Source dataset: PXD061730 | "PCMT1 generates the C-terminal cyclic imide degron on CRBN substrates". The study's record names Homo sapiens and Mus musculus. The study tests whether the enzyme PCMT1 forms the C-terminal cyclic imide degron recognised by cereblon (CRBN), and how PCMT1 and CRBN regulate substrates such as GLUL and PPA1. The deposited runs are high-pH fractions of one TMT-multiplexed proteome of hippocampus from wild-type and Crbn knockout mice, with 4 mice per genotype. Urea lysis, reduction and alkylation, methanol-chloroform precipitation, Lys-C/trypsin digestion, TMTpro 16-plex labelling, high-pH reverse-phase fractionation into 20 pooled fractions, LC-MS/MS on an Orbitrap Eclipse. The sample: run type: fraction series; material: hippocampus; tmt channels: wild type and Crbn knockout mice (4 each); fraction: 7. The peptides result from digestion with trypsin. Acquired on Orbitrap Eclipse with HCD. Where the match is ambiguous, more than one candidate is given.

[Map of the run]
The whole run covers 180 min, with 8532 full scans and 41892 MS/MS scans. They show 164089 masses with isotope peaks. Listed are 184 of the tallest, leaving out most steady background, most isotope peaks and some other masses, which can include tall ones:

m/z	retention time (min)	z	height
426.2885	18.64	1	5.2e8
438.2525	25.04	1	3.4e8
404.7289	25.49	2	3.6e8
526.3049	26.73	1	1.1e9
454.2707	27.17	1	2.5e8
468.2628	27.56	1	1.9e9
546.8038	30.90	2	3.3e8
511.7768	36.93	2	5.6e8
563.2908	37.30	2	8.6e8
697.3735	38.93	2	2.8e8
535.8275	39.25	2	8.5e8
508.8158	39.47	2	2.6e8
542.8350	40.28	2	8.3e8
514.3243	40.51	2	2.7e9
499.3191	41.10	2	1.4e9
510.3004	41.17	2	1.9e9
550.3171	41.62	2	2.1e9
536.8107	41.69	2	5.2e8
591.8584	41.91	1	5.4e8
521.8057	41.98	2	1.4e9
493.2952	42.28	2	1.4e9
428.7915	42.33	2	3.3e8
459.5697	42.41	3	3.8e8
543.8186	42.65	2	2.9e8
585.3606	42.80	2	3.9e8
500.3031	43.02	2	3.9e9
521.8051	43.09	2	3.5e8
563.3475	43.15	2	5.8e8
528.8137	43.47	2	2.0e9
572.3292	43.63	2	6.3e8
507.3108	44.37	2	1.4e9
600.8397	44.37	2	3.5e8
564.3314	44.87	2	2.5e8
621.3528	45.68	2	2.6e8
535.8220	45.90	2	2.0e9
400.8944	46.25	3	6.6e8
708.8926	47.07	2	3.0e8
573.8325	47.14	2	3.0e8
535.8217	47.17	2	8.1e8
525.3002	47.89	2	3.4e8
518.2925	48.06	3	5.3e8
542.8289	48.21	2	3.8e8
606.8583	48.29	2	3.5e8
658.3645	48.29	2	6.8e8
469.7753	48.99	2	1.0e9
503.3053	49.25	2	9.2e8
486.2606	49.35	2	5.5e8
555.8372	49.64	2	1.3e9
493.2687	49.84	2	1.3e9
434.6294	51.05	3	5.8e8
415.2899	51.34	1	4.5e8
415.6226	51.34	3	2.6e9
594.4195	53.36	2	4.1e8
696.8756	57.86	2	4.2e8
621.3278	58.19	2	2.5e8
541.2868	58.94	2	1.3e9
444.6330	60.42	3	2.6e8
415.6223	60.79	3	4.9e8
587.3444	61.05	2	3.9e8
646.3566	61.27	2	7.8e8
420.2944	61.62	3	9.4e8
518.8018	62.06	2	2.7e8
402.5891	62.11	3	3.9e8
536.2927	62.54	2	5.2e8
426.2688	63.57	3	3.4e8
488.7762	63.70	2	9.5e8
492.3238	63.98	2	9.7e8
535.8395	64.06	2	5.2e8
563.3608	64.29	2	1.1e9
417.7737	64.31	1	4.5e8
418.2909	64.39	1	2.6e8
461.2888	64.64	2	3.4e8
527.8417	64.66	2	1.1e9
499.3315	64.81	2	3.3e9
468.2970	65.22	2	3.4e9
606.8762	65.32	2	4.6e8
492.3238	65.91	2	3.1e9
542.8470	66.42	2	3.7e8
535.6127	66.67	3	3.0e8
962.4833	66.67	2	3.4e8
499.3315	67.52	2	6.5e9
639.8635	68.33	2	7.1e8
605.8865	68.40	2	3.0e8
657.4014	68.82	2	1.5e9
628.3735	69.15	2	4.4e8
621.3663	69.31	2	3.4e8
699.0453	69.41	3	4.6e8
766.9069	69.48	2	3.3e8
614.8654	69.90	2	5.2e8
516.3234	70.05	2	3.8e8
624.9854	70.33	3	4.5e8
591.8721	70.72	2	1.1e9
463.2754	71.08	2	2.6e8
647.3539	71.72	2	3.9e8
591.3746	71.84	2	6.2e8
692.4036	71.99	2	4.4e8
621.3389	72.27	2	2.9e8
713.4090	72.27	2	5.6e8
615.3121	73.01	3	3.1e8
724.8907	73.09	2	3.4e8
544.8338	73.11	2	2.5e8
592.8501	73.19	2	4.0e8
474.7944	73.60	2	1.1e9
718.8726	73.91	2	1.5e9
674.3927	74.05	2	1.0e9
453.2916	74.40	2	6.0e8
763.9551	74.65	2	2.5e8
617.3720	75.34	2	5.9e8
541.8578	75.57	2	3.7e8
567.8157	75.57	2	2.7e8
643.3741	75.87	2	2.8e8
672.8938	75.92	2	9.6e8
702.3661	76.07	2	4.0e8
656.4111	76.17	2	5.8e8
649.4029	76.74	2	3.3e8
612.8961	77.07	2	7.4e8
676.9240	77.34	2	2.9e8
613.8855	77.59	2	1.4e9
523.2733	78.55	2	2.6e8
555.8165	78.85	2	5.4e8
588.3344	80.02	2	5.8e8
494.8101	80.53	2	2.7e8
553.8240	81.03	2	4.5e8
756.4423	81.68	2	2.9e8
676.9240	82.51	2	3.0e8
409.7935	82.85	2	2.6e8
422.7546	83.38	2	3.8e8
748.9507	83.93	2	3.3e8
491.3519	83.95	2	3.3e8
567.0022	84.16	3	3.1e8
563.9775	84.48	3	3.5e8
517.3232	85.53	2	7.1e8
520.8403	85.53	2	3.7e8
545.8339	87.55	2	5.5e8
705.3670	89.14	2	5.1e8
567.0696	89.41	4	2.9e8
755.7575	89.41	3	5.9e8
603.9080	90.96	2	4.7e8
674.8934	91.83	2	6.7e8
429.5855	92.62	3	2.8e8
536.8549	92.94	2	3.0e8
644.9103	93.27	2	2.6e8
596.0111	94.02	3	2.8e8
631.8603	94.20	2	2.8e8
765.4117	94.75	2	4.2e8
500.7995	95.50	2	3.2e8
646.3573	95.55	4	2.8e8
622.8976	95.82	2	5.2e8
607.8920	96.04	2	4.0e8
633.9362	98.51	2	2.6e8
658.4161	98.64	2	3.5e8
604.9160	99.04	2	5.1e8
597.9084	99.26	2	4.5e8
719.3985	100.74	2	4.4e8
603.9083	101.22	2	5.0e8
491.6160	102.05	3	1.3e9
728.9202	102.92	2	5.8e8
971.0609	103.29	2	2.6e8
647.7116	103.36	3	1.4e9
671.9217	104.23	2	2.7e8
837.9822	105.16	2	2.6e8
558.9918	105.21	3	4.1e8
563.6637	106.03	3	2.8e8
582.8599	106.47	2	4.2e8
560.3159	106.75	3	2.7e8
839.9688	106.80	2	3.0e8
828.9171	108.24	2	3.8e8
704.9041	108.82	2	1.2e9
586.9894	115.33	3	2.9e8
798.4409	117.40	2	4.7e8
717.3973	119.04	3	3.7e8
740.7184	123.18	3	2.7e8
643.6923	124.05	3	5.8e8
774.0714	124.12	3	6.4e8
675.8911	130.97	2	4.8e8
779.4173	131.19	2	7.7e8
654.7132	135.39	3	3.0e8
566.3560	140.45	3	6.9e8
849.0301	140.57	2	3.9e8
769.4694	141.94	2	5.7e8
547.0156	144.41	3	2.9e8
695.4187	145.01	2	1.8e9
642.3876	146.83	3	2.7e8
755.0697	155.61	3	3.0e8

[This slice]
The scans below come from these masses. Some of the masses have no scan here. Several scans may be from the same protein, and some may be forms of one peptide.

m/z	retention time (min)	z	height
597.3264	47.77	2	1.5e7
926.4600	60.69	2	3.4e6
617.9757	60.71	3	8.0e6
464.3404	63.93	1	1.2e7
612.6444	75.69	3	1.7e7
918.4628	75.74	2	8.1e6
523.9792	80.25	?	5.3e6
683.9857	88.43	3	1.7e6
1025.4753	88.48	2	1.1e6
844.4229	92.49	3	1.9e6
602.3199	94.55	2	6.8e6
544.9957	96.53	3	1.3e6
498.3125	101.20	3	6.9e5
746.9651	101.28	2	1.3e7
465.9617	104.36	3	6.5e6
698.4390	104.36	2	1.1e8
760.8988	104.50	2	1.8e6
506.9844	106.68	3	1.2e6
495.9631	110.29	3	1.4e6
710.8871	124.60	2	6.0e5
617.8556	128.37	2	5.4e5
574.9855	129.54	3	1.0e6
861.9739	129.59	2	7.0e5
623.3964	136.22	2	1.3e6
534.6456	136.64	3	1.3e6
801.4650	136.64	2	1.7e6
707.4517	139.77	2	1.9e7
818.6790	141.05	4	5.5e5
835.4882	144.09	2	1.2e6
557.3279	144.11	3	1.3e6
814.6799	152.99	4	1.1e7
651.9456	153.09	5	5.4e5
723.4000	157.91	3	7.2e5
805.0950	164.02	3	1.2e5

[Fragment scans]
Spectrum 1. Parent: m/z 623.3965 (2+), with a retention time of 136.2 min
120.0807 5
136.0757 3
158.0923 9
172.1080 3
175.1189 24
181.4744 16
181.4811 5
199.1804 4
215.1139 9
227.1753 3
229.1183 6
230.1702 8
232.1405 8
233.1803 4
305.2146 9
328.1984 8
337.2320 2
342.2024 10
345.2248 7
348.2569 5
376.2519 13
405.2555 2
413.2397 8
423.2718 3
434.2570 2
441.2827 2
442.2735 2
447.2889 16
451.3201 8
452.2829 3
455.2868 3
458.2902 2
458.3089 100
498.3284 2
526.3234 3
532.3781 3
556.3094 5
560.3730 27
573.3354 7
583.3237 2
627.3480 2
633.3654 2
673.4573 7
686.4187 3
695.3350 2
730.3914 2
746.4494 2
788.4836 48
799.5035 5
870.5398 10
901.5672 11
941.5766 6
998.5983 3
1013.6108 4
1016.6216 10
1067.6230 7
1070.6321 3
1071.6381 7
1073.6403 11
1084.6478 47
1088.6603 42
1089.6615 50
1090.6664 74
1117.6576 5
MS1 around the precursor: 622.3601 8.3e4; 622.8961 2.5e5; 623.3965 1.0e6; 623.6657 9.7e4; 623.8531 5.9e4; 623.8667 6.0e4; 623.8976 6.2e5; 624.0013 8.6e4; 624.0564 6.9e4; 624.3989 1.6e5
Matched peaks: y1 +R (175.1189); y2 +G (232.1405); y3 +L (345.2248); y4 +L (458.3089); y5 +D (573.3354); y6 +I (686.4187); y7 +L (799.5035); y8 +A (870.5398); b1 +[+304.2071]-A (376.2519); b2 +A (447.2889); b3 +L (560.3730); b4 +I (673.4573); b5 +D (788.4836); b6 +L (901.5672); y1-NH3 (158.0923); y2-NH3 (215.1139); y3-NH3 (328.1984); y4-NH3 (441.2827); y5-NH3 (556.3094); a1 (348.2569); a3 (532.3781); int. LI-CO (199.1804); int. LI (227.1753); int. ID (229.1183); int. LID (342.2024); int. ALID (413.2397); int. LIDL (455.2868); cleaved tag (305.2146)
Proposed peptides:
1. [+304.2071]-AALIDLLGR [0.99]
From: Ryanodine receptor 2 (Ryr2, E9Q401) (or a close relative)

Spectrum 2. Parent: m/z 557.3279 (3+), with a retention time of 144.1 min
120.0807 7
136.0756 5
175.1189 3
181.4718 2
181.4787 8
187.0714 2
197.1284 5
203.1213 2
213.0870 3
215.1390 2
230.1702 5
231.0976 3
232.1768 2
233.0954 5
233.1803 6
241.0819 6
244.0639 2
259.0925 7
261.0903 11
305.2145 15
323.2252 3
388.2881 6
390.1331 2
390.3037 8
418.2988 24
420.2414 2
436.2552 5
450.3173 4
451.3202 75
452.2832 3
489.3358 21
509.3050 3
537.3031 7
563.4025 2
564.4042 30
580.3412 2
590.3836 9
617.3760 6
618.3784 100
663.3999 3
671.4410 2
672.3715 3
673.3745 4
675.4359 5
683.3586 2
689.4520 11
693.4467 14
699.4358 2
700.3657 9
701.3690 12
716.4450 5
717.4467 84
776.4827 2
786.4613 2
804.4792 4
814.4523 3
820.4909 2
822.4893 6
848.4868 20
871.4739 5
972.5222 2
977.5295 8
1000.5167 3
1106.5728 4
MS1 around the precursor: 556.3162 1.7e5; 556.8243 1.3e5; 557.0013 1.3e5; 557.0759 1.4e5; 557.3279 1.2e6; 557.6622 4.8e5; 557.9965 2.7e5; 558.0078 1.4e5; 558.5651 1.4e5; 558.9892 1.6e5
Matched peaks: y1 +K[+304.2071] (451.3202); y2 +L (564.4042); y3 +E (693.4467); y4 +E (822.4893); b1 +[+304.2071]-I (418.2988); b2 +A (489.3358); b3 +E (618.3784); b4 +V (717.4467); b5 +M (848.4868); b6 +E (977.5295); b7 +E (1106.5728); y3-H2O (675.4359); y4-H2O (804.4792); b4-H2O (699.4358); a1 (390.3037); a3 (590.3836); a4 (689.4520); a5 (820.4909); int. EE-CO (231.0976); int. ME-CO (233.0954); int. EE-H2O (241.0819); int. EE (259.0925); int. ME (261.0903); int. MEE (390.1331); cleaved tag (305.2145)
Proposed peptides:
1. [+304.2071]-IAEVMEELK[+304.2071] [0.99]
From: Kinase non-catalytic C-lobe domain-containing protein 1 (Kndc1, Q0KK55)

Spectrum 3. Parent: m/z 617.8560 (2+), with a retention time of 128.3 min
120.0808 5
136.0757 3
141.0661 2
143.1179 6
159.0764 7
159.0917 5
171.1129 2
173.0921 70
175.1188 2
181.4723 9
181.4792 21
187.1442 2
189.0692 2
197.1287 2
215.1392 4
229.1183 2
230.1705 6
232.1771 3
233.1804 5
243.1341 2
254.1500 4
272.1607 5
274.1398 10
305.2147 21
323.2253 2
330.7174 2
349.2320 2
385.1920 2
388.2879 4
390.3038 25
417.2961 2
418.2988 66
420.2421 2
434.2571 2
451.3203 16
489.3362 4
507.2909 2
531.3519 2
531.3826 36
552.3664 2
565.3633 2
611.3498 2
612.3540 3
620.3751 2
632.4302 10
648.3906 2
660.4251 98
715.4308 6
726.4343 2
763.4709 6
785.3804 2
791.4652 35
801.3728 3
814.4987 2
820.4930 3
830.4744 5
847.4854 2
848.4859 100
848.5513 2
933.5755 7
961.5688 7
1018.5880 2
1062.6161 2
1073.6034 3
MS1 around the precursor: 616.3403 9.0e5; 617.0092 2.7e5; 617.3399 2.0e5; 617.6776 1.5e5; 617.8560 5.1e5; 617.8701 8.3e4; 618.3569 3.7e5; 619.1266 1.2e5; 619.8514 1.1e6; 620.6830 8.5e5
Matched peaks: y2 +GP (173.0921); y3 +T (274.1398); b1 +[+304.2071]-I (418.2988); b2 +L (531.3826); b3 +E (660.4251); b4 +M (791.4652); b5 +G (848.4859); b6 +I (961.5688); b7 +T (1062.6161); b5-H2O (830.4744); a1 (390.3038); a3 (632.4302); a4 (763.4709); a5 (820.4930); a6 (933.5755); int. TG-H2O (141.0661); int. GI-CO (143.1179); int. TG (159.0764); int. GI (171.1129); int. IT-CO (187.1442); int. MG (189.0692); int. IT-H2O (197.1287); int. IT (215.1392); int. LE (243.1341); int. GIT-H2O (254.1500); int. GIT (272.1607); cleaved tag (305.2147)
Proposed peptides:
1. [+304.2071]-ILEMGITGP [0.99]
From: Dihydropyrimidinase-related protein 1 (Crmp1, P97427)

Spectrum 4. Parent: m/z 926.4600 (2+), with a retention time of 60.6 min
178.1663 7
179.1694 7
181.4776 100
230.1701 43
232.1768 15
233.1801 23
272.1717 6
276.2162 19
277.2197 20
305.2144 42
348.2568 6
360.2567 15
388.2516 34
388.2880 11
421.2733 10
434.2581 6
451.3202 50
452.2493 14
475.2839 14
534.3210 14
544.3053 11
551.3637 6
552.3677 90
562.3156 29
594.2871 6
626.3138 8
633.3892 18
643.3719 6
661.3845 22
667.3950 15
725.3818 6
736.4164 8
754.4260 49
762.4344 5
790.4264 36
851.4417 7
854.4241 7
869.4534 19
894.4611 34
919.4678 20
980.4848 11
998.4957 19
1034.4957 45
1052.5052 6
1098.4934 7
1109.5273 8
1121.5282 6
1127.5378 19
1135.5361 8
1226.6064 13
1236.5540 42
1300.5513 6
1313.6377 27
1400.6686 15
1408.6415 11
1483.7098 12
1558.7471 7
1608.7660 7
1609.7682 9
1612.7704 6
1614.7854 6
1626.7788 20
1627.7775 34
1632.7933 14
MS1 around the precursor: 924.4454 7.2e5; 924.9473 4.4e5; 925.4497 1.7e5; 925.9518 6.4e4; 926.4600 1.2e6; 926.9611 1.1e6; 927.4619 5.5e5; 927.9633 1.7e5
Matched peaks: y1 +K[+304.2071] (451.3202); y2 +T (552.3677); y3 +D (667.3950); y4 +S (754.4260); y5 +D (869.4534); y6 +E (998.4957); y7 +E (1127.5378); y8 +V (1226.6064); y9 +S (1313.6377); y10 +S (1400.6686); b1 +[+304.2071]-M[+15.9949] (452.2493); b3 +SS (626.3138); b4 +V (725.3818); b5 +E (854.4241); b7 +ED (1098.4934); b9 +SD (1300.5513); y4-H2O (736.4164); y5-H2O (851.4417); y6-H2O (980.4848); y7-H2O (1109.5273); b2-CH4SO (475.2839); b3-CH4SO (562.3156); b4-CH4SO (661.3845); b5-CH4SO (790.4264); b6-CH4SO (919.4678); b7-CH4SO (1034.4957); b8-CH4SO (1121.5282); b9-CH4SO (1236.5540); precursor-CH4SO²⁺ (894.4611); cleaved tag (305.2144)
Proposed peptides:
1. [+304.2071]-M[+15.9949]SSVEEDSDTK[+304.2071] [0.99]
From: Scaffold attachment factor B1 (Safb, D3YXK2)

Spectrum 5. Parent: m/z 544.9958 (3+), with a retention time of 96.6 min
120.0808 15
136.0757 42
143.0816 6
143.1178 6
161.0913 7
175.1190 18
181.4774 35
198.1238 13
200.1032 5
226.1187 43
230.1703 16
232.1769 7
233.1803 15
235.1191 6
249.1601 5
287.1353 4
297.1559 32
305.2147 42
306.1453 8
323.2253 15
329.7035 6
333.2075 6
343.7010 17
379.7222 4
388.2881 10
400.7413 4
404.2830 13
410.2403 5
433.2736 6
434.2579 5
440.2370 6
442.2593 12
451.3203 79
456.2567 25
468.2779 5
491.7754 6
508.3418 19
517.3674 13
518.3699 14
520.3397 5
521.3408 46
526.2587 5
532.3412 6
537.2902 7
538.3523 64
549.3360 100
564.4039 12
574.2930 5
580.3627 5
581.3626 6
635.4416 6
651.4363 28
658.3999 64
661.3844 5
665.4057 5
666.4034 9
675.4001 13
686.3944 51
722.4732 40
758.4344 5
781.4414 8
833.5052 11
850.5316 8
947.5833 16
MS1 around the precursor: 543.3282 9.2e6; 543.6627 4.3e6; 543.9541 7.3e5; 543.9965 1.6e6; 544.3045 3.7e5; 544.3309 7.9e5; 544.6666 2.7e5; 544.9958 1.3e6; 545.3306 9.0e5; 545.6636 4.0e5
Matched peaks: y1 +K[+304.2071] (451.3203); y2 +S (538.3523); y3 +L (651.4363); y4 +A (722.4732); y5 +Q (850.5316); y6 +P (947.5833); b2 +[+304.2071]-PF (549.3360); b3 +H (686.3944); b3²⁺ (343.7010); b5²⁺ +PQ (456.2567); b6²⁺ +A (491.7754); y2-H2O (520.3397); y5-NH3 (833.5052); a2 (521.3408); a3 (658.3999); int. PQ-CO (198.1238); int. QA (200.1032); int. PQ (226.1187); int. HP (235.1191); int. PQA (297.1559); int. PQAL (410.2403); immonium F (120.0808); cleaved tag (305.2147)
Proposed peptides:
1. [+304.2071]-PFHPQALSK[+304.2071] [0.99]
From: Uncharacterized protein FLJ45252 homolog (Q6PIU9)

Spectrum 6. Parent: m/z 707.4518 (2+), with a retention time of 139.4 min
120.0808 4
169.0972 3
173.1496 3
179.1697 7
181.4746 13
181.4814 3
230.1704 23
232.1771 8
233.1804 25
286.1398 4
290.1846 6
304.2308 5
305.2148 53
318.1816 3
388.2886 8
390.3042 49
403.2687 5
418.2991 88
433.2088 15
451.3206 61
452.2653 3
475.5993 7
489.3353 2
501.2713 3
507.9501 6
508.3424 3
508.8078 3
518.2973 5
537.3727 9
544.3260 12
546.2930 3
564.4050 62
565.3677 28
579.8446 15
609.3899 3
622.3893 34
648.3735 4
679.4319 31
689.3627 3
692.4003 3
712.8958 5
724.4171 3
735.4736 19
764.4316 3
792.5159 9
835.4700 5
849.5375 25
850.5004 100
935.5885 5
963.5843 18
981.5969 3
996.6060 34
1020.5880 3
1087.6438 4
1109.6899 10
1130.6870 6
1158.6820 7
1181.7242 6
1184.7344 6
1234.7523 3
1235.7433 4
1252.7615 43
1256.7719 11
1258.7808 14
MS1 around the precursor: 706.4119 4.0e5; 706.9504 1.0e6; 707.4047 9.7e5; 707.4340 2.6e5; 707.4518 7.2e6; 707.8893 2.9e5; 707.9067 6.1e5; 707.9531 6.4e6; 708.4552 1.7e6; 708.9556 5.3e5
Matched peaks: y1 +K[+304.2071] (451.3206); y2 +L (564.4050); y3 +D (679.4319); y4 +L (792.5159); y5 +G (849.5375); y6 +F (996.6060); b1 +[+304.2071]-I (418.2991); b2 +F (565.3677); b3 +G (622.3893); b4 +L (735.4736); b5 +D (850.5004); b6 +L (963.5843); a1 (390.3042); a2 (537.3727); a6 (935.5885); int. GLD (286.1398); int. FGL (318.1816); int. FGLD (433.2088); immonium F (120.0808); cleaved tag (305.2148)
Proposed peptides:
1. [+304.2071]-IFGLDLK[+304.2071] [0.70]
2. [+304.2071]-IFGLDIK[+304.2071] [0.15]
3. [+304.2071]-LFGLDIK[+304.2071] [0.15]
Leucine and isoleucine cannot be told apart here.
From: Ryanodine receptor 2 (Ryr2, E9Q401) (or a close relative)

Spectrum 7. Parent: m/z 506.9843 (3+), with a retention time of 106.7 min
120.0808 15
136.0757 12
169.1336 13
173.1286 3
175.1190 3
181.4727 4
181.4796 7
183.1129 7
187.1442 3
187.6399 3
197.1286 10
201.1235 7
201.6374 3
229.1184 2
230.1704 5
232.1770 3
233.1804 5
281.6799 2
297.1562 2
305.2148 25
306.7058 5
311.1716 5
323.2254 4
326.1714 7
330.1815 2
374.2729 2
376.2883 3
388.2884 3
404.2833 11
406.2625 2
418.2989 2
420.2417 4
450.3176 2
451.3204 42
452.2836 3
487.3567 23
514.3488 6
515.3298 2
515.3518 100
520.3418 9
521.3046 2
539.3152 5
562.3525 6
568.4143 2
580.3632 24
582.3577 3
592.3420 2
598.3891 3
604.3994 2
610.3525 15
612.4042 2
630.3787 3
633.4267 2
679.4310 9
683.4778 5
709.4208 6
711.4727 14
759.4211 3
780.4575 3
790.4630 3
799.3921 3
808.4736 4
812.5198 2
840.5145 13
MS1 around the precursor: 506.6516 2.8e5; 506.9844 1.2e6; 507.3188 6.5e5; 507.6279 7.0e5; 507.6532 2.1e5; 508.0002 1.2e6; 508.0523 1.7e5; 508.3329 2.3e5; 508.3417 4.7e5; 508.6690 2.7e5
Matched peaks: y1 +K[+304.2071] (451.3204); y2 +E (580.3632); y3 +V (679.4310); y4 +E (808.4736); b2 +[+304.2071]-PL (515.3518); b3 +P (612.4042); b4 +V (711.4727); b5 +E (840.5145); y2-H2O (562.3525); y2-H2O²⁺ (281.6799); y4-H2O (790.4630); a1 (374.2729); a2 (487.3567); a4 (683.4778); a5 (812.5198); int. PV-CO (169.1336); int. PV (197.1286); int. VE-CO (201.1235); int. VE (229.1184); int. PVE (326.1714); cleaved tag (305.2148)
Proposed peptides:
1. [+304.2071]-PLPVEVEK[+304.2071] [0.99]
From: Hepatoma-derived growth factor (Hdgf, P51859)

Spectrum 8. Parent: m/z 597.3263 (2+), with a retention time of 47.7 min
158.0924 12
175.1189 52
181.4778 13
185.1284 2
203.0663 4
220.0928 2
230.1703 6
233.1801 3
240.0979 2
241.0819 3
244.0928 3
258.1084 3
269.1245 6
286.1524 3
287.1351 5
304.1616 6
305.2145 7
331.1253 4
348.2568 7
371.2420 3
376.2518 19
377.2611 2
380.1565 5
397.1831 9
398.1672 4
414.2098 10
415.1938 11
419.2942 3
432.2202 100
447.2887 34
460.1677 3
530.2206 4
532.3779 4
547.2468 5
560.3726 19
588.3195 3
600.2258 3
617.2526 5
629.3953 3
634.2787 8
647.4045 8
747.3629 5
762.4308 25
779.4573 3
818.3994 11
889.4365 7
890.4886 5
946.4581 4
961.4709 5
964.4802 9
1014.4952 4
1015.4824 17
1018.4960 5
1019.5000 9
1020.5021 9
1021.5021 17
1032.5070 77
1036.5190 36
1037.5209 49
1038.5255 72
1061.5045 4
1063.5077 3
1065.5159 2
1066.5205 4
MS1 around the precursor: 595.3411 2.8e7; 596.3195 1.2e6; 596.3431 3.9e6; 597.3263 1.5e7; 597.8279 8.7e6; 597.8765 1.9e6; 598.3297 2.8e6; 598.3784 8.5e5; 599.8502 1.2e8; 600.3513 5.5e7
Matched peaks: y1 +R (175.1189); y2 +E (304.1616); y3 +Q (432.2202); y4 +D (547.2468); y5 +S (634.2787); y6 +I (747.3629); y7 +A (818.3994); b1 +[+304.2071]-A (376.2518); b2 +A (447.2887); b3 +I (560.3726); b4 +S (647.4045); b5 +D (762.4308); b6 +Q (890.4886); y1-NH3 (158.0924); y2-H2O (286.1524); y2-NH3 (287.1351); y3-H2O (414.2098); y3-NH3 (415.1938); y4-NH3 (530.2206); y5-NH3 (617.2526); b4-H2O (629.3953); a1 (348.2568); a2 (419.2942); a3 (532.3779); precursor-H2O²⁺ (588.3195); int. AI (185.1284); int. SD (203.0663); int. QE-H2O (240.0979); int. DQ (244.0928); int. QE (258.1084); int. SDQ (331.1253); int. SDQE (460.1677); cleaved tag (305.2145)
Proposed peptides:
1. [+304.2071]-AAISDQER [0.99]
From: Ryanodine receptor 2 (Ryr2, E9Q401)

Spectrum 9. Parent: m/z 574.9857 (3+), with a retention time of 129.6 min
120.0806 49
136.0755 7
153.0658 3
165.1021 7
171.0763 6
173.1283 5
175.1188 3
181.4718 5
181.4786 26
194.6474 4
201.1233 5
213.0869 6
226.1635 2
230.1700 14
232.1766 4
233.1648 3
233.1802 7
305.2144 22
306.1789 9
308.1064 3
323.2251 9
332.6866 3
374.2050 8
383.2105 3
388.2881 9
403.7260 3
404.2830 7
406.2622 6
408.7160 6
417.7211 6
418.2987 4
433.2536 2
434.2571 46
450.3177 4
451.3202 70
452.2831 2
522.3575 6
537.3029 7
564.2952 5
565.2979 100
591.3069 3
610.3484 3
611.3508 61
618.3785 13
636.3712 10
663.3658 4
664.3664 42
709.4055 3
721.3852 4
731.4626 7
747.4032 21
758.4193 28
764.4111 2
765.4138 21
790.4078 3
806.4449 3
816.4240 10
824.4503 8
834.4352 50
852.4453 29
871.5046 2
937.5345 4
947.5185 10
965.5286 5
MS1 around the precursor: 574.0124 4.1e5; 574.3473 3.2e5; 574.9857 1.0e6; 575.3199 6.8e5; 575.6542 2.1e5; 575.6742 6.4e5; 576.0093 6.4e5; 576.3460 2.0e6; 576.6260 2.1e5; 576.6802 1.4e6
Matched peaks: y1 +K[+304.2071] (451.3202); y1²⁺ (226.1635); y2 +C[+57.0215] (611.3508); y2²⁺ (306.1789); y3 +F (758.4193); y4 +L (871.5046); b1 +[+304.2071]-E (434.2571); b2 +M (565.2979); b3 +V (664.3664); b4 +T (765.4138); b5 +S (852.4453); b6 +L (965.5286); b4-H2O (747.4032); b5-H2O (834.4352); b6-H2O (947.5185); a1 (406.2622); a2 (537.3029); a3 (636.3712); a5 (824.4503); a6 (937.5345); int. VT-CO (173.1283); int. VT (201.1233); int. FC[+57.0215] (308.1064); immonium F (120.0806); cleaved tag (305.2144)
Proposed peptides:
1. [+304.2071]-EMVTSLFC[+57.0215]K[+304.2071] [0.99]
From: Ryanodine receptor 2 (Ryr2, E9Q401)

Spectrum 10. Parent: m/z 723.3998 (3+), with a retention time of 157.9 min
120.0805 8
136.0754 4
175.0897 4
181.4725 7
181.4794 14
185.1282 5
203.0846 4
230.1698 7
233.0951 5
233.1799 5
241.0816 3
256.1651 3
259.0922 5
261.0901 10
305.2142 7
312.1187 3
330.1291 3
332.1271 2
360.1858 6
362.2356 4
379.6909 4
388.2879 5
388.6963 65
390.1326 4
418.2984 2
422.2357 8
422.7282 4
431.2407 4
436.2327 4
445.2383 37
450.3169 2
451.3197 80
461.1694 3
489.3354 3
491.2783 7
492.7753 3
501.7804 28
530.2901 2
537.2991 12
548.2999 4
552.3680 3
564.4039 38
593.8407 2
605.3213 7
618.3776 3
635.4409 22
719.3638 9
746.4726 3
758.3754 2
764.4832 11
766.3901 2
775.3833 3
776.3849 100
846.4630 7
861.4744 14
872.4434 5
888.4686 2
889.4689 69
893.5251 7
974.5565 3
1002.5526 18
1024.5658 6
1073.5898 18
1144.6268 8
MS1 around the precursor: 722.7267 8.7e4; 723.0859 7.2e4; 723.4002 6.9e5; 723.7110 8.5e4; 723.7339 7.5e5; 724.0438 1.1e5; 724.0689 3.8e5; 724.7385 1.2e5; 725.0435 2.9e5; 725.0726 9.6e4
Matched peaks: y1 +K[+304.2071] (451.3197); y2 +I (564.4039); y3 +A (635.4409); y4 +E (764.4832); y5 +E (893.5251); y6 +M (1024.5658); b1 +[+304.2071]-G (362.2356); b2 +E (491.2783); b3 +G (548.2999); b4 +G (605.3213); b5 +N (719.3638); b6 +G (776.3849); b7 +L (889.4689); b8 +L (1002.5526); b9 +A (1073.5898); b10 +A (1144.6268); y4-H2O (746.4726); b3-H2O (530.2901); b6-H2O (758.3754); b7-NH3 (872.4434); a7 (861.4744); a8 (974.5565); int. AM-CO (175.0897); int. LA (185.1282); int. AM (203.0846); int. ME-CO (233.0951); int. EE-H2O (241.0816); int. LAA (256.1651); int. EE (259.0922); int. ME (261.0901); int. EEA-H2O (312.1187); int. EEA (330.1291); int. AME (332.1271); int. MEE (390.1326); int. AMEE (461.1694); cleaved tag (305.2142)
Proposed peptides:
1. [+304.2071]-GEGGNGLLAAMEEAIK[+304.2071] [0.99]
From: Ryanodine receptor 2 (Ryr2, E9Q401)

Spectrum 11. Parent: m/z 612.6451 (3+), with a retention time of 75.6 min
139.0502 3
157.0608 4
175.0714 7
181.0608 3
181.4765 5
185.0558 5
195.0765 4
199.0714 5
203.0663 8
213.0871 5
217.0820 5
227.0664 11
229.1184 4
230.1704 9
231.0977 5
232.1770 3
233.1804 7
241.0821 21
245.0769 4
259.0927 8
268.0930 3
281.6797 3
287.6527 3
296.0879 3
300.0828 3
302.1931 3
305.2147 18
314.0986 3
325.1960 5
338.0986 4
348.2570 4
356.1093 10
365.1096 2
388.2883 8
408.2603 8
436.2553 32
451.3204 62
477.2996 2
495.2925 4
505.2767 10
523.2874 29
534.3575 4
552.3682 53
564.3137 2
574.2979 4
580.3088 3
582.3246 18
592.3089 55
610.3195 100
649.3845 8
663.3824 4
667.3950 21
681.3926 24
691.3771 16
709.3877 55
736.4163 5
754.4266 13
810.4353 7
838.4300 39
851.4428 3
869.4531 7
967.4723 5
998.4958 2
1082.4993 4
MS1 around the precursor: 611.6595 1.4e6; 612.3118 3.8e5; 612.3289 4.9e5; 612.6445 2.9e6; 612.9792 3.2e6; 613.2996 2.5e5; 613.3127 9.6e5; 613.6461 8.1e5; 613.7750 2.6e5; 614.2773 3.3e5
Compared with scan 4, this peptide measures about 15.99 Da lighter. Shared peaks include that scan's y1, y2, y3, y4, y5 and y6. Moved by the same mass: that scan's b1 to 436.2553, b3 to 610.3195, b4 to 709.3877, b5 to 838.4300, b7 to 1082.4993.
Matched peaks: y1 +K[+304.2071] (451.3204); y2 +T (552.3682); y3 +D (667.3950); y4 +S (754.4266); y5 +D (869.4531); y6 +E (998.4958); b1 +[+304.2071]-M (436.2553); b2 +S (523.2874); b3 +S (610.3195); b4 +V (709.3877); b5 +E (838.4300); b6 +E (967.4723); b7 +D (1082.4993); y2-H2O (534.3575); y3-H2O (649.3845); y3-H2O²⁺ (325.1960); y4-H2O (736.4163); y5-H2O (851.4428); b2-H2O (505.2767); b3-H2O (592.3089); b4-H2O (691.3771); a1 (408.2603); a2 (495.2925); a3 (582.3246); a4 (681.3926); a5 (810.4353); int. SS-H2O (157.0608); int. SS (175.0714); int. DS-H2O (185.0558); int. DT-H2O (199.0714); int. DS (203.0663); int. DT (217.0820); int. ED-H2O (227.0664); int. VE (229.1184); int. EE-CO (231.0977); int. EE-H2O (241.0821); int. ED (245.0769); int. EE (259.0927); cleaved tag (305.2147)
Proposed peptides:
1. [+304.2071]-MSSVEEDSDTK[+304.2071] [0.99]
From: Scaffold attachment factor B1 (Safb, D3YXK2)

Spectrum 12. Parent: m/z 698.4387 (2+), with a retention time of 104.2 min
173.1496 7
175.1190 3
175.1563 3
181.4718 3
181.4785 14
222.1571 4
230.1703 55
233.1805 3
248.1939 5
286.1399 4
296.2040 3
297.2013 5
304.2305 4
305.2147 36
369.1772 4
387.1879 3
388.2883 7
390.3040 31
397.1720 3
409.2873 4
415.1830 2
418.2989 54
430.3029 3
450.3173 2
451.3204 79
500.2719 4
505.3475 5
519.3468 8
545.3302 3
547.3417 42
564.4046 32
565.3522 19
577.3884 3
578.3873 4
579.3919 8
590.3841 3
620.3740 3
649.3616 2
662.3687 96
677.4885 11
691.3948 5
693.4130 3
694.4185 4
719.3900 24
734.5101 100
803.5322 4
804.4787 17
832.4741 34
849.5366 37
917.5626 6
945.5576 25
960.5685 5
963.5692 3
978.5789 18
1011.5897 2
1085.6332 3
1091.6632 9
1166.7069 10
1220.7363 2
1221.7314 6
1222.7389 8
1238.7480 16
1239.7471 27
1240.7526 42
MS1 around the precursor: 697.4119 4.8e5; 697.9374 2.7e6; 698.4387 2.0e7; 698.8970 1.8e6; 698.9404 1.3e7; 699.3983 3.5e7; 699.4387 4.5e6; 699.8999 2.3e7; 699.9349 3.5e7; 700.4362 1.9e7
Matched peaks: y1 +K[+304.2071] (451.3204); y2 +I (564.4046); y3 +L (677.4885); y4 +G (734.5101); y5 +D (849.5366); y6 +E (978.5789); b1 +[+304.2071]-L (418.2989); b2 +E (547.3417); b3 +D (662.3687); b4 +G (719.3900); b5 +L (832.4741); b6 +I (945.5576); y6-H2O (960.5685); a1 (390.3040); a2 (519.3468); a4 (691.3948); a5 (804.4787); a6 (917.5626); int. DGL (286.1399); int. EDGL (415.1830); cleaved tag (305.2147)
Proposed peptides:
1. [+304.2071]-LEDGLIK[+304.2071] [0.99]
From: Dihydropyrimidinase-related protein 1 (Crmp1, P97427)

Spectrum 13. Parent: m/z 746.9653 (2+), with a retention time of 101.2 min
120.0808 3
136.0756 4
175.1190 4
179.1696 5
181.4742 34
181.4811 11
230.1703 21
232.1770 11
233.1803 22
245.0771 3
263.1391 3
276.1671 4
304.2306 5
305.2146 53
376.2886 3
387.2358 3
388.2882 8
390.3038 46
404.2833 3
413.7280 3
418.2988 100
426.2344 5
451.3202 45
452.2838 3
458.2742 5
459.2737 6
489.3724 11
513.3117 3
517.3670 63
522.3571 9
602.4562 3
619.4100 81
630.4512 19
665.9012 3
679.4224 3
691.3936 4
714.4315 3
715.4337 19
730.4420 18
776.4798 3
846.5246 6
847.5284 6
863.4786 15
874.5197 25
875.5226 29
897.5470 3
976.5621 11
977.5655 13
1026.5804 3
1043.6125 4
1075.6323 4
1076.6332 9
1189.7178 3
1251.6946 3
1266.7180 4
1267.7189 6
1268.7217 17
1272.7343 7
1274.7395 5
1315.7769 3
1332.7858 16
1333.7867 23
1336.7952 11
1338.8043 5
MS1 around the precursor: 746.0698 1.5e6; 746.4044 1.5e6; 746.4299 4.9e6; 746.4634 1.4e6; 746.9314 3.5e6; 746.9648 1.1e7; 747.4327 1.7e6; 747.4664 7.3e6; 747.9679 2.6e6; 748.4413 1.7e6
Matched peaks: y1 +K[+304.2071] (451.3202); y2 +A (522.3571); y3 +P (619.4100); y5 +DE (863.4786); y6 +I (976.5621); y7 +V (1075.6323); b1 +[+304.2071]-L (418.2988); b2 +V (517.3670); b3 +I (630.4512); b5 +DE (874.5197); y4-H2O (730.4420); a1 (390.3038); a2 (489.3724); a3 (602.4562); a5 (846.5246); int. DE (245.0771); cleaved tag (305.2146); a5+i (847.5284); y6+i (977.5655)
Proposed peptides:
1. [+304.2071]-LVIDEPAK[+304.2071] [0.99]
From: Hepatoma-derived growth factor (Hdgf, P51859)

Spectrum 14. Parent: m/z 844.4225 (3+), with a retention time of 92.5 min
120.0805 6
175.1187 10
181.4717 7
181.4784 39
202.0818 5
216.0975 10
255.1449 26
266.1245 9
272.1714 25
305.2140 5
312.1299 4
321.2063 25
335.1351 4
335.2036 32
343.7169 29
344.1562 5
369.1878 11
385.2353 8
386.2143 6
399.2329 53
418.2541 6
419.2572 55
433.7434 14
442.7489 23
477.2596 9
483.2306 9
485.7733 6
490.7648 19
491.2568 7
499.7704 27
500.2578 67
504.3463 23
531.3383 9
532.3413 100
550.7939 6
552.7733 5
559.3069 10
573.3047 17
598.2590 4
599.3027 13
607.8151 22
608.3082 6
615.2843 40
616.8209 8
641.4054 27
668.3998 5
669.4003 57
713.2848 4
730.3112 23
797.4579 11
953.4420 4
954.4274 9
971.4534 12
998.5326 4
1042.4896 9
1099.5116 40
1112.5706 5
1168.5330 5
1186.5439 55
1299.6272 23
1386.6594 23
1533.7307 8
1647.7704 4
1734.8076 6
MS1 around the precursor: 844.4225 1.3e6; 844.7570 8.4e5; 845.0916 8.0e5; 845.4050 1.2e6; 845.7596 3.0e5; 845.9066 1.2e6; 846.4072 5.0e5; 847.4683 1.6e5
Matched peaks: y1 +R (175.1187); y2 +P (272.1714); y3 +N (386.2143); y4 +N (500.2578); y5 +D (615.2843); y6 +D (730.3112); y8 +QI (971.4534); y9 +A (1042.4896); y10 +G (1099.5116); y11 +S (1186.5439); y12 +L (1299.6272); y13 +S (1386.6594); y14 +F (1533.7307); y15 +N (1647.7704); y16 +S (1734.8076); b1 +[+304.2071]-N (419.2572); b2 +L (532.3413); b3 +H (669.4003); b3²⁺ (335.2036); b4 +Q (797.4579); b4²⁺ (399.2329); b5²⁺ +S (442.7489); b6 +N (998.5326); b6²⁺ (499.7704); b7²⁺ +F (573.3047); b8²⁺ +S (616.8209); y2-NH3 (255.1449); y3-NH3 (369.1878); y4-NH3 (483.2306); y5-NH3 (598.2590); y6-NH3 (713.2848); y8-H2O (953.4420); y8-NH3 (954.4274); y11-H2O (1168.5330); b5-H2O²⁺ (433.7434); b6-H2O²⁺ (490.7648); b6-NH3²⁺ (491.2568); b8-H2O²⁺ (607.8151); b8-NH3²⁺ (608.3082); a2 (504.3463); a3 (641.4054); int. SN (202.0818); int. QS (216.0975); int. HQ (266.1245); int. SGAQ (344.1562); immonium F (120.0805); cleaved tag (305.2140)
Proposed peptides:
1. [+304.2071]-NLHQSNFSLSGAQIDDNNPR [0.99]
From: Dihydropyrimidinase-related protein 1 (Crmp1, P97427)

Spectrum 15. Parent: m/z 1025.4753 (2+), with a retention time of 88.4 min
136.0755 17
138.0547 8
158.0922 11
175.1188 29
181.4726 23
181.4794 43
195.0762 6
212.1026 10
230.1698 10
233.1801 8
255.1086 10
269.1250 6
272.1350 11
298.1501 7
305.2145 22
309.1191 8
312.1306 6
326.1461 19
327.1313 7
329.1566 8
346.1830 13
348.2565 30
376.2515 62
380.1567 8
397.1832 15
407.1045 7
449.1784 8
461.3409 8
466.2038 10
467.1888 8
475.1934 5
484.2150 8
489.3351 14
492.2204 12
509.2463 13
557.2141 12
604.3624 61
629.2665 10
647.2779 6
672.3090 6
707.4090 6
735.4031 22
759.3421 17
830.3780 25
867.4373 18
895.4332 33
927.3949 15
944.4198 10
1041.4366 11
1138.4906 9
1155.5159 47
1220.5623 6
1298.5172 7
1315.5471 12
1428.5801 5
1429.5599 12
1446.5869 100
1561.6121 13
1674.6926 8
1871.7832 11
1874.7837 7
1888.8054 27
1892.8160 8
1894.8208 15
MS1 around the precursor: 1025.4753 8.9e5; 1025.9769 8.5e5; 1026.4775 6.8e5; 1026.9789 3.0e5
Matched peaks: y1 +R (175.1188); y3 +GN (346.1830); y4 +Y (509.2463); y5 +Y (672.3090); y6 +S (759.3421); y7 +A (830.3780); y8 +N (944.4198); y10 +PN (1155.5159); y11 +C[+57.0215] (1315.5471); y12 +M (1446.5869); y13 +D (1561.6121); y14 +I (1674.6926); b1 +[+304.2071]-A (376.2515); b2 +I (489.3351); b3 +D (604.3624); b4 +M (735.4031); b5 +C[+57.0215] (895.4332); b8 +PNN (1220.5623); y1-NH3 (158.0922); y2-NH3 (272.1350); y3-NH3 (329.1566); y4-NH3 (492.2204); y8-NH3 (927.3949); y9-NH3 (1041.4366); y10-NH3 (1138.4906); y11-NH3 (1298.5172); y12-H2O (1428.5801); y12-NH3 (1429.5599); a1 (348.2565); a2 (461.3409); a4 (707.4090); a5 (867.4373); int. PN (212.1026); int. PNN (326.1461); int. YY (327.1313); int. PNNA (397.1832); int. DMC[+57.0215] (407.1045); int. PNNAS (484.2150); int. PNNASY (647.2779); immonium Y (136.0755); cleaved tag (305.2145)
Proposed peptides:
1. [+304.2071]-AIDMC[+57.0215]PNNASYYGNR [0.99]
From: DnaJ homolog subfamily C member 7 (Dnajc7, Q9QYI3)

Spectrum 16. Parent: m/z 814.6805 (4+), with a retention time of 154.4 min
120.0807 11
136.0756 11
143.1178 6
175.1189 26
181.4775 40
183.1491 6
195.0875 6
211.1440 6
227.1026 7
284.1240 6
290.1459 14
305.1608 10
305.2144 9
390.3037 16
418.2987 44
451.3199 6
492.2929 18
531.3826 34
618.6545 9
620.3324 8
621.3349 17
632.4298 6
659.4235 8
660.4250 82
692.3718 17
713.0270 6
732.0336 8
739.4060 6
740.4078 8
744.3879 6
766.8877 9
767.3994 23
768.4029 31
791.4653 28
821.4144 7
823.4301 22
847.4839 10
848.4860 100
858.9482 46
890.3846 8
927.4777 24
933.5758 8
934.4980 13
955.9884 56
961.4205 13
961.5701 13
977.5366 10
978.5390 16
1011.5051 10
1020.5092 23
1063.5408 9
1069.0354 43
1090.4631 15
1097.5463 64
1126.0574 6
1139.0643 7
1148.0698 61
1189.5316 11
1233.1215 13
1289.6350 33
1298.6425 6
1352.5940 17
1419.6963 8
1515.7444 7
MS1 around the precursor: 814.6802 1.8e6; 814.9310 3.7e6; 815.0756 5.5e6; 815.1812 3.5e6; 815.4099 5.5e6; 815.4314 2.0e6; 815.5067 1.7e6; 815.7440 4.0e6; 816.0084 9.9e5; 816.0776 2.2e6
Compared with scan 3, this peptide measures about 2021.00 Da heavier. Shared peaks include scan 3's b1, b2, b3, b4, b5 and b6.
Matched peaks: y1 +R (175.1189); y4 +AVF (492.2929); y5 +E (621.3349); y6 +A (692.3718); y7 +E (821.4144); y8 +L (934.4980); y9 +E (1063.5408); y11 +PE (1289.6350); y13²⁺ +SR (766.8877); y14²⁺ +L (823.4301); y15²⁺ +A (858.9482); y16²⁺ +H (927.4777); y16³⁺ (618.6545); y17²⁺ +G (955.9884); y18²⁺ +E (1020.5092); y19²⁺ +P (1069.0354); y19³⁺ (713.0270); y20²⁺ +G (1097.5463); y20³⁺ (732.0336); y21²⁺ +T (1148.0698); y23²⁺ +GI (1233.1215); y24²⁺ +M (1298.6425); y26²⁺ +LE (1419.6963); b1 +[+304.2071]-I (418.2987); b2 +L (531.3826); b3 +E (660.4250); b4 +M (791.4653); b5 +G (848.4860); b6 +I (961.5701); y2-NH3 (305.1608); y13-NH3 (1515.7444); y18-H2O²⁺ (1011.5051); y21-H2O²⁺ (1139.0643); a1 (390.3037); a3 (632.4298); a6 (933.5758); int. GH (195.0875); int. PE (227.1026); int. GPE (284.1240); immonium F (120.0807); cleaved tag (305.2144)
Proposed peptides:
1. [+304.2071]-ILEMGITGPEGHALSRPEELEAEAVFR [0.99]
From: Dihydropyrimidinase-related protein 1 (Crmp1, P97427)
Probable second peptide in the scan: [+304.2071]-QMGFPLIYVEAEQVEDDR [z=3] - y2 (290.1459); b4 (768.4029); y7 (890.3846); y8 (961.4205); b6 (978.5390); y9 (1090.4631); y10 (1189.5316); y11 (1352.5940)

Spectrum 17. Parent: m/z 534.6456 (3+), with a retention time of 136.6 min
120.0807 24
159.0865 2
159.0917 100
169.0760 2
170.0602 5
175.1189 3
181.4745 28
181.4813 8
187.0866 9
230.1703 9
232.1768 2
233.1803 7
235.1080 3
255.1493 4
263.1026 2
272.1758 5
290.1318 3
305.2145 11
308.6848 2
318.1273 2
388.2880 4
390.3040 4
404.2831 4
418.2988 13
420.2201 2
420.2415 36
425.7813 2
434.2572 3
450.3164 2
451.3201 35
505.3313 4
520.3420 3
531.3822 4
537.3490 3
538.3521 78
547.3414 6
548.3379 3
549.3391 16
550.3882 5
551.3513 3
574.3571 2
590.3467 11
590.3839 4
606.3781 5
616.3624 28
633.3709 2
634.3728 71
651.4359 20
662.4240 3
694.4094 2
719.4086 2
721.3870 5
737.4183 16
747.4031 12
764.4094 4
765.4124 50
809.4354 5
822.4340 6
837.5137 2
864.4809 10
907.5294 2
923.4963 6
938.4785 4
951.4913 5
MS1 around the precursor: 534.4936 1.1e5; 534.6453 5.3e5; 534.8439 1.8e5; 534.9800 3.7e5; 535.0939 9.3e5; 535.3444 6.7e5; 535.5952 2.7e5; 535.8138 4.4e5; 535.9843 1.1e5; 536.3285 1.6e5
Matched peaks: y1 +K[+304.2071] (451.3201); y2 +S (538.3521); y3 +L (651.4359); y4 +W (837.5137); b1 +[+304.2071]-D (420.2415); b3 +IT (634.3728); b4 +M (765.4124); b5 +W (951.4913); y2-H2O (520.3420); b3-H2O (616.3624); b4-H2O (747.4031); a2 (505.3313); a3 (606.3781); a4 (737.4183); a5 (923.4963); int. MW-CO (290.1318); int. MW (318.1273); immonium W (159.0917); cleaved tag (305.2145)
Proposed peptides:
1. [+304.2071]-DITMWLSK[+304.2071] [0.99]
From: Ryanodine receptor 2 (Ryr2, E9Q401)

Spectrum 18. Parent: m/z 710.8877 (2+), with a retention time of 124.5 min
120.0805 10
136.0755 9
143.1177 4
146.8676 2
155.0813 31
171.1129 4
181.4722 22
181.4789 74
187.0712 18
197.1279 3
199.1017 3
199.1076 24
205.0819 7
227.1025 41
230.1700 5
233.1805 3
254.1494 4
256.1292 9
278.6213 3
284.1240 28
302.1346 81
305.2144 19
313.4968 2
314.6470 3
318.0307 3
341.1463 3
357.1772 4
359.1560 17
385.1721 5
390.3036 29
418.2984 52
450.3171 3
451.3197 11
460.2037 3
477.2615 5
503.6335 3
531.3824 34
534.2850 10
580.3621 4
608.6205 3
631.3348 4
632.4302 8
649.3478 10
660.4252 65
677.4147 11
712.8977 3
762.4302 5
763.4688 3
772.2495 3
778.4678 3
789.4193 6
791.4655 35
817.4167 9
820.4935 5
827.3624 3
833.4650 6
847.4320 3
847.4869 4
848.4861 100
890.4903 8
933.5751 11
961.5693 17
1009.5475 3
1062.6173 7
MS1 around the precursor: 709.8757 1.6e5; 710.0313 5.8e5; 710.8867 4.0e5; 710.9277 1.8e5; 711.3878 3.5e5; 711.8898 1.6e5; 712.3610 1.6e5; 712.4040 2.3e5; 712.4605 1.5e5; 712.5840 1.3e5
Relative to scan 3, the neutral mass is about 186.06 Da heavier. The peaks in common include that scan's b1, b2, b3, b4, b5, b6 and b7. Shifted by that mass: scan 3's y2 to 359.1560 (y4 here), y3 to 460.2037 (y5 here).
Matched peaks: y2 +EG (205.0819); y3 +P (302.1346); y4 +G (359.1560); y5 +T (460.2037); b1 +[+304.2071]-I (418.2984); b2 +L (531.3824); b3 +E (660.4252); b4 +M (791.4655); b5 +G (848.4861); b6 +I (961.5693); b7 +T (1062.6173); y2-H2O (187.0712); y3-H2O (284.1240); y4-H2O (341.1463); a1 (390.3036); a3 (632.4302); a4 (763.4688); a5 (820.4935); a6 (933.5751); int. GI-CO (143.1177); int. GP (155.0813); int. GI (171.1129); int. PE-CO (199.1076); int. PE (227.1025); int. TGP (256.1292); int. TGPE (385.1721); cleaved tag (305.2144)
Proposed peptides:
1. [+304.2071]-ILEMGITGPEG [0.99]
From: Dihydropyrimidinase-related protein 1 (Crmp1, P97427)

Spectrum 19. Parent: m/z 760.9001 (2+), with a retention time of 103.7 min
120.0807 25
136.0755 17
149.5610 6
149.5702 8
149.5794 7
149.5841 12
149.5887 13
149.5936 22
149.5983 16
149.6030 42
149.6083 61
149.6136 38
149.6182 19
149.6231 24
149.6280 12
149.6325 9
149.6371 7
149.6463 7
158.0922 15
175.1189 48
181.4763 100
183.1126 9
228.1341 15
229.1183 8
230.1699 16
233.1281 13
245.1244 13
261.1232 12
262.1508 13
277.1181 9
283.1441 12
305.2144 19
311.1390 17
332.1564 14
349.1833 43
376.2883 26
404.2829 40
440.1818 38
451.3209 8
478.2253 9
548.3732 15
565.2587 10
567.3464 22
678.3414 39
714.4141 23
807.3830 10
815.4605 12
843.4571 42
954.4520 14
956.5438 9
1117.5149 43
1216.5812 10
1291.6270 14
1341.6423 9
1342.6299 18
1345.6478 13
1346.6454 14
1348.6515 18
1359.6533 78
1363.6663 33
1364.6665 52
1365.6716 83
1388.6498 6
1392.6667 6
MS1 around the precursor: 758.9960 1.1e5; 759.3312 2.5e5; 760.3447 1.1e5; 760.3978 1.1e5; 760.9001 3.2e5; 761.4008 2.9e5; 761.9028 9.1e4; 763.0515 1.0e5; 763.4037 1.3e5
Matched peaks: y1 +R (175.1189); y2 +S (262.1508); y3 +S (349.1833); y4 +E (478.2253); y5 +S (565.2587); y6 +I (678.3414); y7 +E (807.3830); y8 +F (954.4520); y9 +Y (1117.5149); b1 +[+304.2071]-V (404.2829); b2 +Y (567.3464); b3 +F (714.4141); b4 +E (843.4571); b5 +I (956.5438); y1-NH3 (158.0922); y2-NH3 (245.1244); y3-NH3 (332.1564); a1 (376.2883); a4 (815.4605); int. YFE (440.1818); immonium F (120.0807); immonium Y (136.0755); cleaved tag (305.2144)
Proposed peptides:
1. [+304.2071]-VYFEISESSR [0.99]
From: Ryanodine receptor 2 (Ryr2, E9Q401) (or a close relative)

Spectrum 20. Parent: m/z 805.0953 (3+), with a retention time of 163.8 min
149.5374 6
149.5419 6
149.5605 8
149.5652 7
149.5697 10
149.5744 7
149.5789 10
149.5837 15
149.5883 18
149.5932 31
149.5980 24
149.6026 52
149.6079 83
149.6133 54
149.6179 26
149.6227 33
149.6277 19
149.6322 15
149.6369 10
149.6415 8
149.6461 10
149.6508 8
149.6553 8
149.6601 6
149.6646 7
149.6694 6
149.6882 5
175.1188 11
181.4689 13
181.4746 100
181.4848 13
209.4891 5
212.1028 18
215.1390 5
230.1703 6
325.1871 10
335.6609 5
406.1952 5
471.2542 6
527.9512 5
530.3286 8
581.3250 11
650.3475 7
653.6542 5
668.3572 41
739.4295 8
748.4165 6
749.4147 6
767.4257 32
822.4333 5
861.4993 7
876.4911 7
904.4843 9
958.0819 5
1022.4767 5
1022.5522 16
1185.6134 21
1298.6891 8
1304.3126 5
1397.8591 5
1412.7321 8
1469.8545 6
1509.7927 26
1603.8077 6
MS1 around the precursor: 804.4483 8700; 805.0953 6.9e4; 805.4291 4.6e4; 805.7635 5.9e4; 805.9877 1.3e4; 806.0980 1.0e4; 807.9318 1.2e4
Matched peaks: y1 +R (175.1188); y4 +LLE (530.3286); y6 +YE (822.4333); y8 +SI (1022.5522); y9 +Y (1185.6134); y10 +I (1298.6891); y11 +N (1412.7321); y12 +P (1509.7927); b2 +[+304.2071]-FE (581.3250); b3 +S (668.3572); b4 +V (767.4257); b5 +H (904.4843); b3-H2O (650.3475); b4-H2O (749.4147); a4 (739.4295); a5 (876.4911); int. PNI (325.1871); int. IYE (406.1952)
Proposed peptides:
1. [+304.2071]-FESVHPNIYSIYELLER [0.99]
From: Arf-GAP with GTPase, ANK repeat and PH domain-containing protein 1 (Agap1, Q8BXK8)

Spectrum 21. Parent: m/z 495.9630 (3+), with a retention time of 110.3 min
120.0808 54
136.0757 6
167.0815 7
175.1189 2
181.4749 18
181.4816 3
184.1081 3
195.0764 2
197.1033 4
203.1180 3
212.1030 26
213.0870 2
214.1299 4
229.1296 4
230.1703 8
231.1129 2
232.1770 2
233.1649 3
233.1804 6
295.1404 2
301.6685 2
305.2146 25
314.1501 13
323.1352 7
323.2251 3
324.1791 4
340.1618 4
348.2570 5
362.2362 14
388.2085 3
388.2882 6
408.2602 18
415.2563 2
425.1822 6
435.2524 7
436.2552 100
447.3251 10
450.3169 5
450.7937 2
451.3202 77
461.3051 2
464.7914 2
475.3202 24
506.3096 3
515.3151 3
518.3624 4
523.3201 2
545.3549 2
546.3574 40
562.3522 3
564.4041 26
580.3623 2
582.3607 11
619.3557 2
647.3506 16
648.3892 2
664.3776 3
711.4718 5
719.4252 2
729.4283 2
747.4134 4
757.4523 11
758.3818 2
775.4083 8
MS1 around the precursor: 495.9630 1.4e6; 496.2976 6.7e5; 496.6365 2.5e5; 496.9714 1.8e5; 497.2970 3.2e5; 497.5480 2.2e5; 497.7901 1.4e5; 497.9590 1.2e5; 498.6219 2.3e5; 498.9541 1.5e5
Matched peaks: y1 +K[+304.2071] (451.3202); y2 +L (564.4041); y3 +F (711.4718); b1 +[+304.2071]-M (436.2552); b3 +PN (647.3506); b4 +Q (775.4083); b4-NH3 (758.3818); a1 (408.2602); a3 (619.3557); a4 (747.4134); int. PN-CO (184.1081); int. PN (212.1030); int. PNQ (340.1618); immonium F (120.0808); cleaved tag (305.2146)
Proposed peptides:
1. [+304.2071]-MPNQFLK[+304.2071] [0.95]
From: Ryanodine receptor 2 (Ryr2, E9Q401)

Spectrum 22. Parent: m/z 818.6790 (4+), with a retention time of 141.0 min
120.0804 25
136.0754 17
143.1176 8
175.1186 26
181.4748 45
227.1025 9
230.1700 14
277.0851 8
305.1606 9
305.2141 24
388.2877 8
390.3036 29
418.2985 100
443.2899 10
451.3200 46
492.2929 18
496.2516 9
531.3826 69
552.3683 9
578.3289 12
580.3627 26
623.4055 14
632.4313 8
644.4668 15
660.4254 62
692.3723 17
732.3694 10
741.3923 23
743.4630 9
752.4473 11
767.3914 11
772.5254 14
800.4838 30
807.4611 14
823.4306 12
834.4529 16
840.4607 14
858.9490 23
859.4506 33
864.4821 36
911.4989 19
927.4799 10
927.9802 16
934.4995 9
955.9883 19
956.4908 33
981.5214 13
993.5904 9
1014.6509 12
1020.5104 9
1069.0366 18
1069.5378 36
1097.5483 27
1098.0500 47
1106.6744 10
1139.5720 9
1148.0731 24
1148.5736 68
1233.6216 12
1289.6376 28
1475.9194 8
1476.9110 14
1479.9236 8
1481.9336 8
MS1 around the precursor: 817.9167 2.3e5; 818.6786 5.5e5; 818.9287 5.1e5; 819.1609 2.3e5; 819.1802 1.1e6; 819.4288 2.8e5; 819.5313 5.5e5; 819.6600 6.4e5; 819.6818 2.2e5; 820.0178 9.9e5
Relative to scan 16, this peptide measures about 15.99 Da heavier. Shared peaks include that scan's y14²⁺, y15²⁺, y16²⁺, y17²⁺, y18²⁺, y19²⁺, y20²⁺ and y21²⁺. Shifted by that mass: scan 16's b4 to 807.4611, b5 to 864.4821.
Matched peaks: y1 +R (175.1186); y4 +AVF (492.2929); y6 +AE (692.3723); y8 +LE (934.4995); y11 +PEE (1289.6376); y14²⁺ +LSR (823.4306); y15²⁺ +A (858.9490); y16²⁺ +H (927.4799); y17²⁺ +G (955.9883); y18²⁺ +E (1020.5104); y19²⁺ +P (1069.0366); y20²⁺ +G (1097.5483); y21²⁺ +T (1148.0731); b1 +[+304.2071]-I (418.2985); b2 +L (531.3826); b3 +E (660.4254); b4 +M[+15.9949] (807.4611); b5 +G (864.4821); y2-NH3 (305.1606); b4-CH4SO (743.4630); b5-CH4SO (800.4838); a1 (390.3036); a3 (632.4313); int. PE (227.1025); int. EM[+15.9949] (277.0851); immonium F (120.0804); cleaved tag (305.2141); y15²⁺+i (859.4506); y16²⁺+i (927.9802); y17²⁺+i (956.4908); y19²⁺+i (1069.5378); y20²⁺+i (1098.0500)
Proposed peptides:
1. [+304.2071]-ILEM[+15.9949]GITGPEGHALSRPEELEAEAVFR [0.99]
From: Dihydropyrimidinase-related protein 1 (Crmp1, P97427)

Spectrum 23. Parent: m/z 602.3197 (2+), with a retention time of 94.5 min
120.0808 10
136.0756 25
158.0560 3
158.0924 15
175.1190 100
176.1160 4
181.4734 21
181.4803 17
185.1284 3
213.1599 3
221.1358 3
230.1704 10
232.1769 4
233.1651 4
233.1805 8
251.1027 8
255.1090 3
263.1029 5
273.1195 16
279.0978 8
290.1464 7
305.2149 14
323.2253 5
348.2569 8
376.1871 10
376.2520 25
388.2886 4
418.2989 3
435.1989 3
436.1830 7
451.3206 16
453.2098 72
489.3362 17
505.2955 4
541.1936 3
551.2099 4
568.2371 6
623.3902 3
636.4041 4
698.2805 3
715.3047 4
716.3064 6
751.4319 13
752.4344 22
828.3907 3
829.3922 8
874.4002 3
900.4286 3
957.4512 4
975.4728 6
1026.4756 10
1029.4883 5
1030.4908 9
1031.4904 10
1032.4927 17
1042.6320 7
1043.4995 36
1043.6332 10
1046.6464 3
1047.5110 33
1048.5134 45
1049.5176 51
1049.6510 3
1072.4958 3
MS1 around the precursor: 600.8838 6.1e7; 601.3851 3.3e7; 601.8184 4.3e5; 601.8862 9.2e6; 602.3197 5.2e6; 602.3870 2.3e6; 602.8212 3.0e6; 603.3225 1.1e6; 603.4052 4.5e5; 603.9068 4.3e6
Matched peaks: y1 +R (175.1190); y2 +D (290.1464); y3 +Y (453.2098); y4 +D (568.2371); y5 +F (715.3047); y6 +L (828.3907); b1 +[+304.2071]-A (376.2520); b2 +L (489.3362); b3 +F (636.4041); b4 +D (751.4319); y1-NH3 (158.0924); y2-NH3 (273.1195); y3-H2O (435.1989); y3-NH3 (436.1830); y4-NH3 (551.2099); y5-NH3 (698.2805); a1 (348.2569); int. DY-CO (251.1027); int. FD (263.1029); int. DY (279.0978); int. LFD (376.1871); int. FDYD (541.1936); immonium F (120.0808); immonium Y (136.0756); cleaved tag (305.2149)
Proposed peptides:
1. [+304.2071]-ALFDYDR [0.99]
From: Disks large homolog 3 (Dlg3, P70175)

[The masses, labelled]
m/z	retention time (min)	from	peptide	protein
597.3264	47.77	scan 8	[+304.2071]-AAISDQER	Ryr2
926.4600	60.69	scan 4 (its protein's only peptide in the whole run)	[+304.2071]-M[+15.9949]SSVEEDSDTK[+304.2071]	Safb (rests on one peptide)
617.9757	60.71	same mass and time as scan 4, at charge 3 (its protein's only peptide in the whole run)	[+304.2071]-M[+15.9949]SSVEEDSDTK[+304.2071]	Safb (rests on one peptide)
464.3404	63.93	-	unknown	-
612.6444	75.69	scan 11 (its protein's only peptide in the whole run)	[+304.2071]-MSSVEEDSDTK[+304.2071]	Safb (rests on one peptide)
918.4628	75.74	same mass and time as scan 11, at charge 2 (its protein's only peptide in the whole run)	[+304.2071]-MSSVEEDSDTK[+304.2071]	Safb (rests on one peptide)
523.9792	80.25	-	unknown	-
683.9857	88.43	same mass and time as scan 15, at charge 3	[+304.2071]-AIDMC[+57.0215]PNNASYYGNR	Dnajc7
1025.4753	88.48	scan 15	[+304.2071]-AIDMC[+57.0215]PNNASYYGNR	Dnajc7
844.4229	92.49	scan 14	[+304.2071]-NLHQSNFSLSGAQIDDNNPR	Crmp1
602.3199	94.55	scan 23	[+304.2071]-ALFDYDR	Dlg3
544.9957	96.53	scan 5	[+304.2071]-PFHPQALSK[+304.2071]	Uncharacterized protein FLJ45252 homolog (Q6PIU9)
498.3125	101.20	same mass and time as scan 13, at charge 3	[+304.2071]-LVIDEPAK[+304.2071]	Hdgf
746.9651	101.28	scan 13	[+304.2071]-LVIDEPAK[+304.2071]	Hdgf
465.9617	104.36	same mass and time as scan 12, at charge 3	[+304.2071]-LEDGLIK[+304.2071]	Crmp1
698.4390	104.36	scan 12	[+304.2071]-LEDGLIK[+304.2071]	Crmp1
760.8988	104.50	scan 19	[+304.2071]-VYFEISESSR	Ryr2 (or a close relative)
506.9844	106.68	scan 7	[+304.2071]-PLPVEVEK[+304.2071]	Hdgf
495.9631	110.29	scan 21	[+304.2071]-MPNQFLK[+304.2071]	Ryr2
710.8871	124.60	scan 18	[+304.2071]-ILEMGITGPEG	Crmp1
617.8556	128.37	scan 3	[+304.2071]-ILEMGITGP	Crmp1
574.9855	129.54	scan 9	[+304.2071]-EMVTSLFC[+57.0215]K[+304.2071]	Ryr2
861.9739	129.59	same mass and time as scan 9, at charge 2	[+304.2071]-EMVTSLFC[+57.0215]K[+304.2071]	Ryr2
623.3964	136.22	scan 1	[+304.2071]-AALIDLLGR	Ryr2 (or a close relative)
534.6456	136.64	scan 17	[+304.2071]-DITMWLSK[+304.2071]	Ryr2
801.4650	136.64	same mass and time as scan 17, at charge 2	[+304.2071]-DITMWLSK[+304.2071]	Ryr2
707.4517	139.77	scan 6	[+304.2071]-IFGLDLK[+304.2071] (I or L uncertain)	Ryr2 (or a close relative)
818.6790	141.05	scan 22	[+304.2071]-ILEM[+15.9949]GITGPEGHALSRPEELEAEAVFR	Crmp1
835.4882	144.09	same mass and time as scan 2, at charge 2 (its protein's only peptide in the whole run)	[+304.2071]-IAEVMEELK[+304.2071]	Kndc1 (rests on one peptide)
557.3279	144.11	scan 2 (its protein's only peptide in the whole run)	[+304.2071]-IAEVMEELK[+304.2071]	Kndc1 (rests on one peptide)
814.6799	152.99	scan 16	[+304.2071]-ILEMGITGPEGHALSRPEELEAEAVFR	Crmp1
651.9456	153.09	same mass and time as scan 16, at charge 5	[+304.2071]-ILEMGITGPEGHALSRPEELEAEAVFR	Crmp1
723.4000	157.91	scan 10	[+304.2071]-GEGGNGLLAAMEEAIK[+304.2071]	Ryr2
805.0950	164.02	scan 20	[+304.2071]-FESVHPNIYSIYELLER	Agap1

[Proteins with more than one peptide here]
- Scans 1, 6, 8, 9, 10, 17, 19 and 21: 8 peptides of Ryanodine receptor 2 (Ryr2, E9Q401). These scans cover residues 1246-1253, 1600-1606, 2336-2351, 2392-2400, 3001-3009, 3441-3448, 4147-4156 and 4378-4384 of its 4966 residues. 3 of the peptides could also come from a close relative.
- Scans 3, 12, 14, 16, 18 and 22: 5 peptides of Dihydropyrimidinase-related protein 1 (Crmp1, P97427). These scans cover residues 37-43, 212-238 and 533-552 of its 572 residues.
- Scans 7 and 13: 2 peptides of Hepatoma-derived growth factor (Hdgf, P51859). These scans cover residues 139-146 and 190-197 of its 237 residues.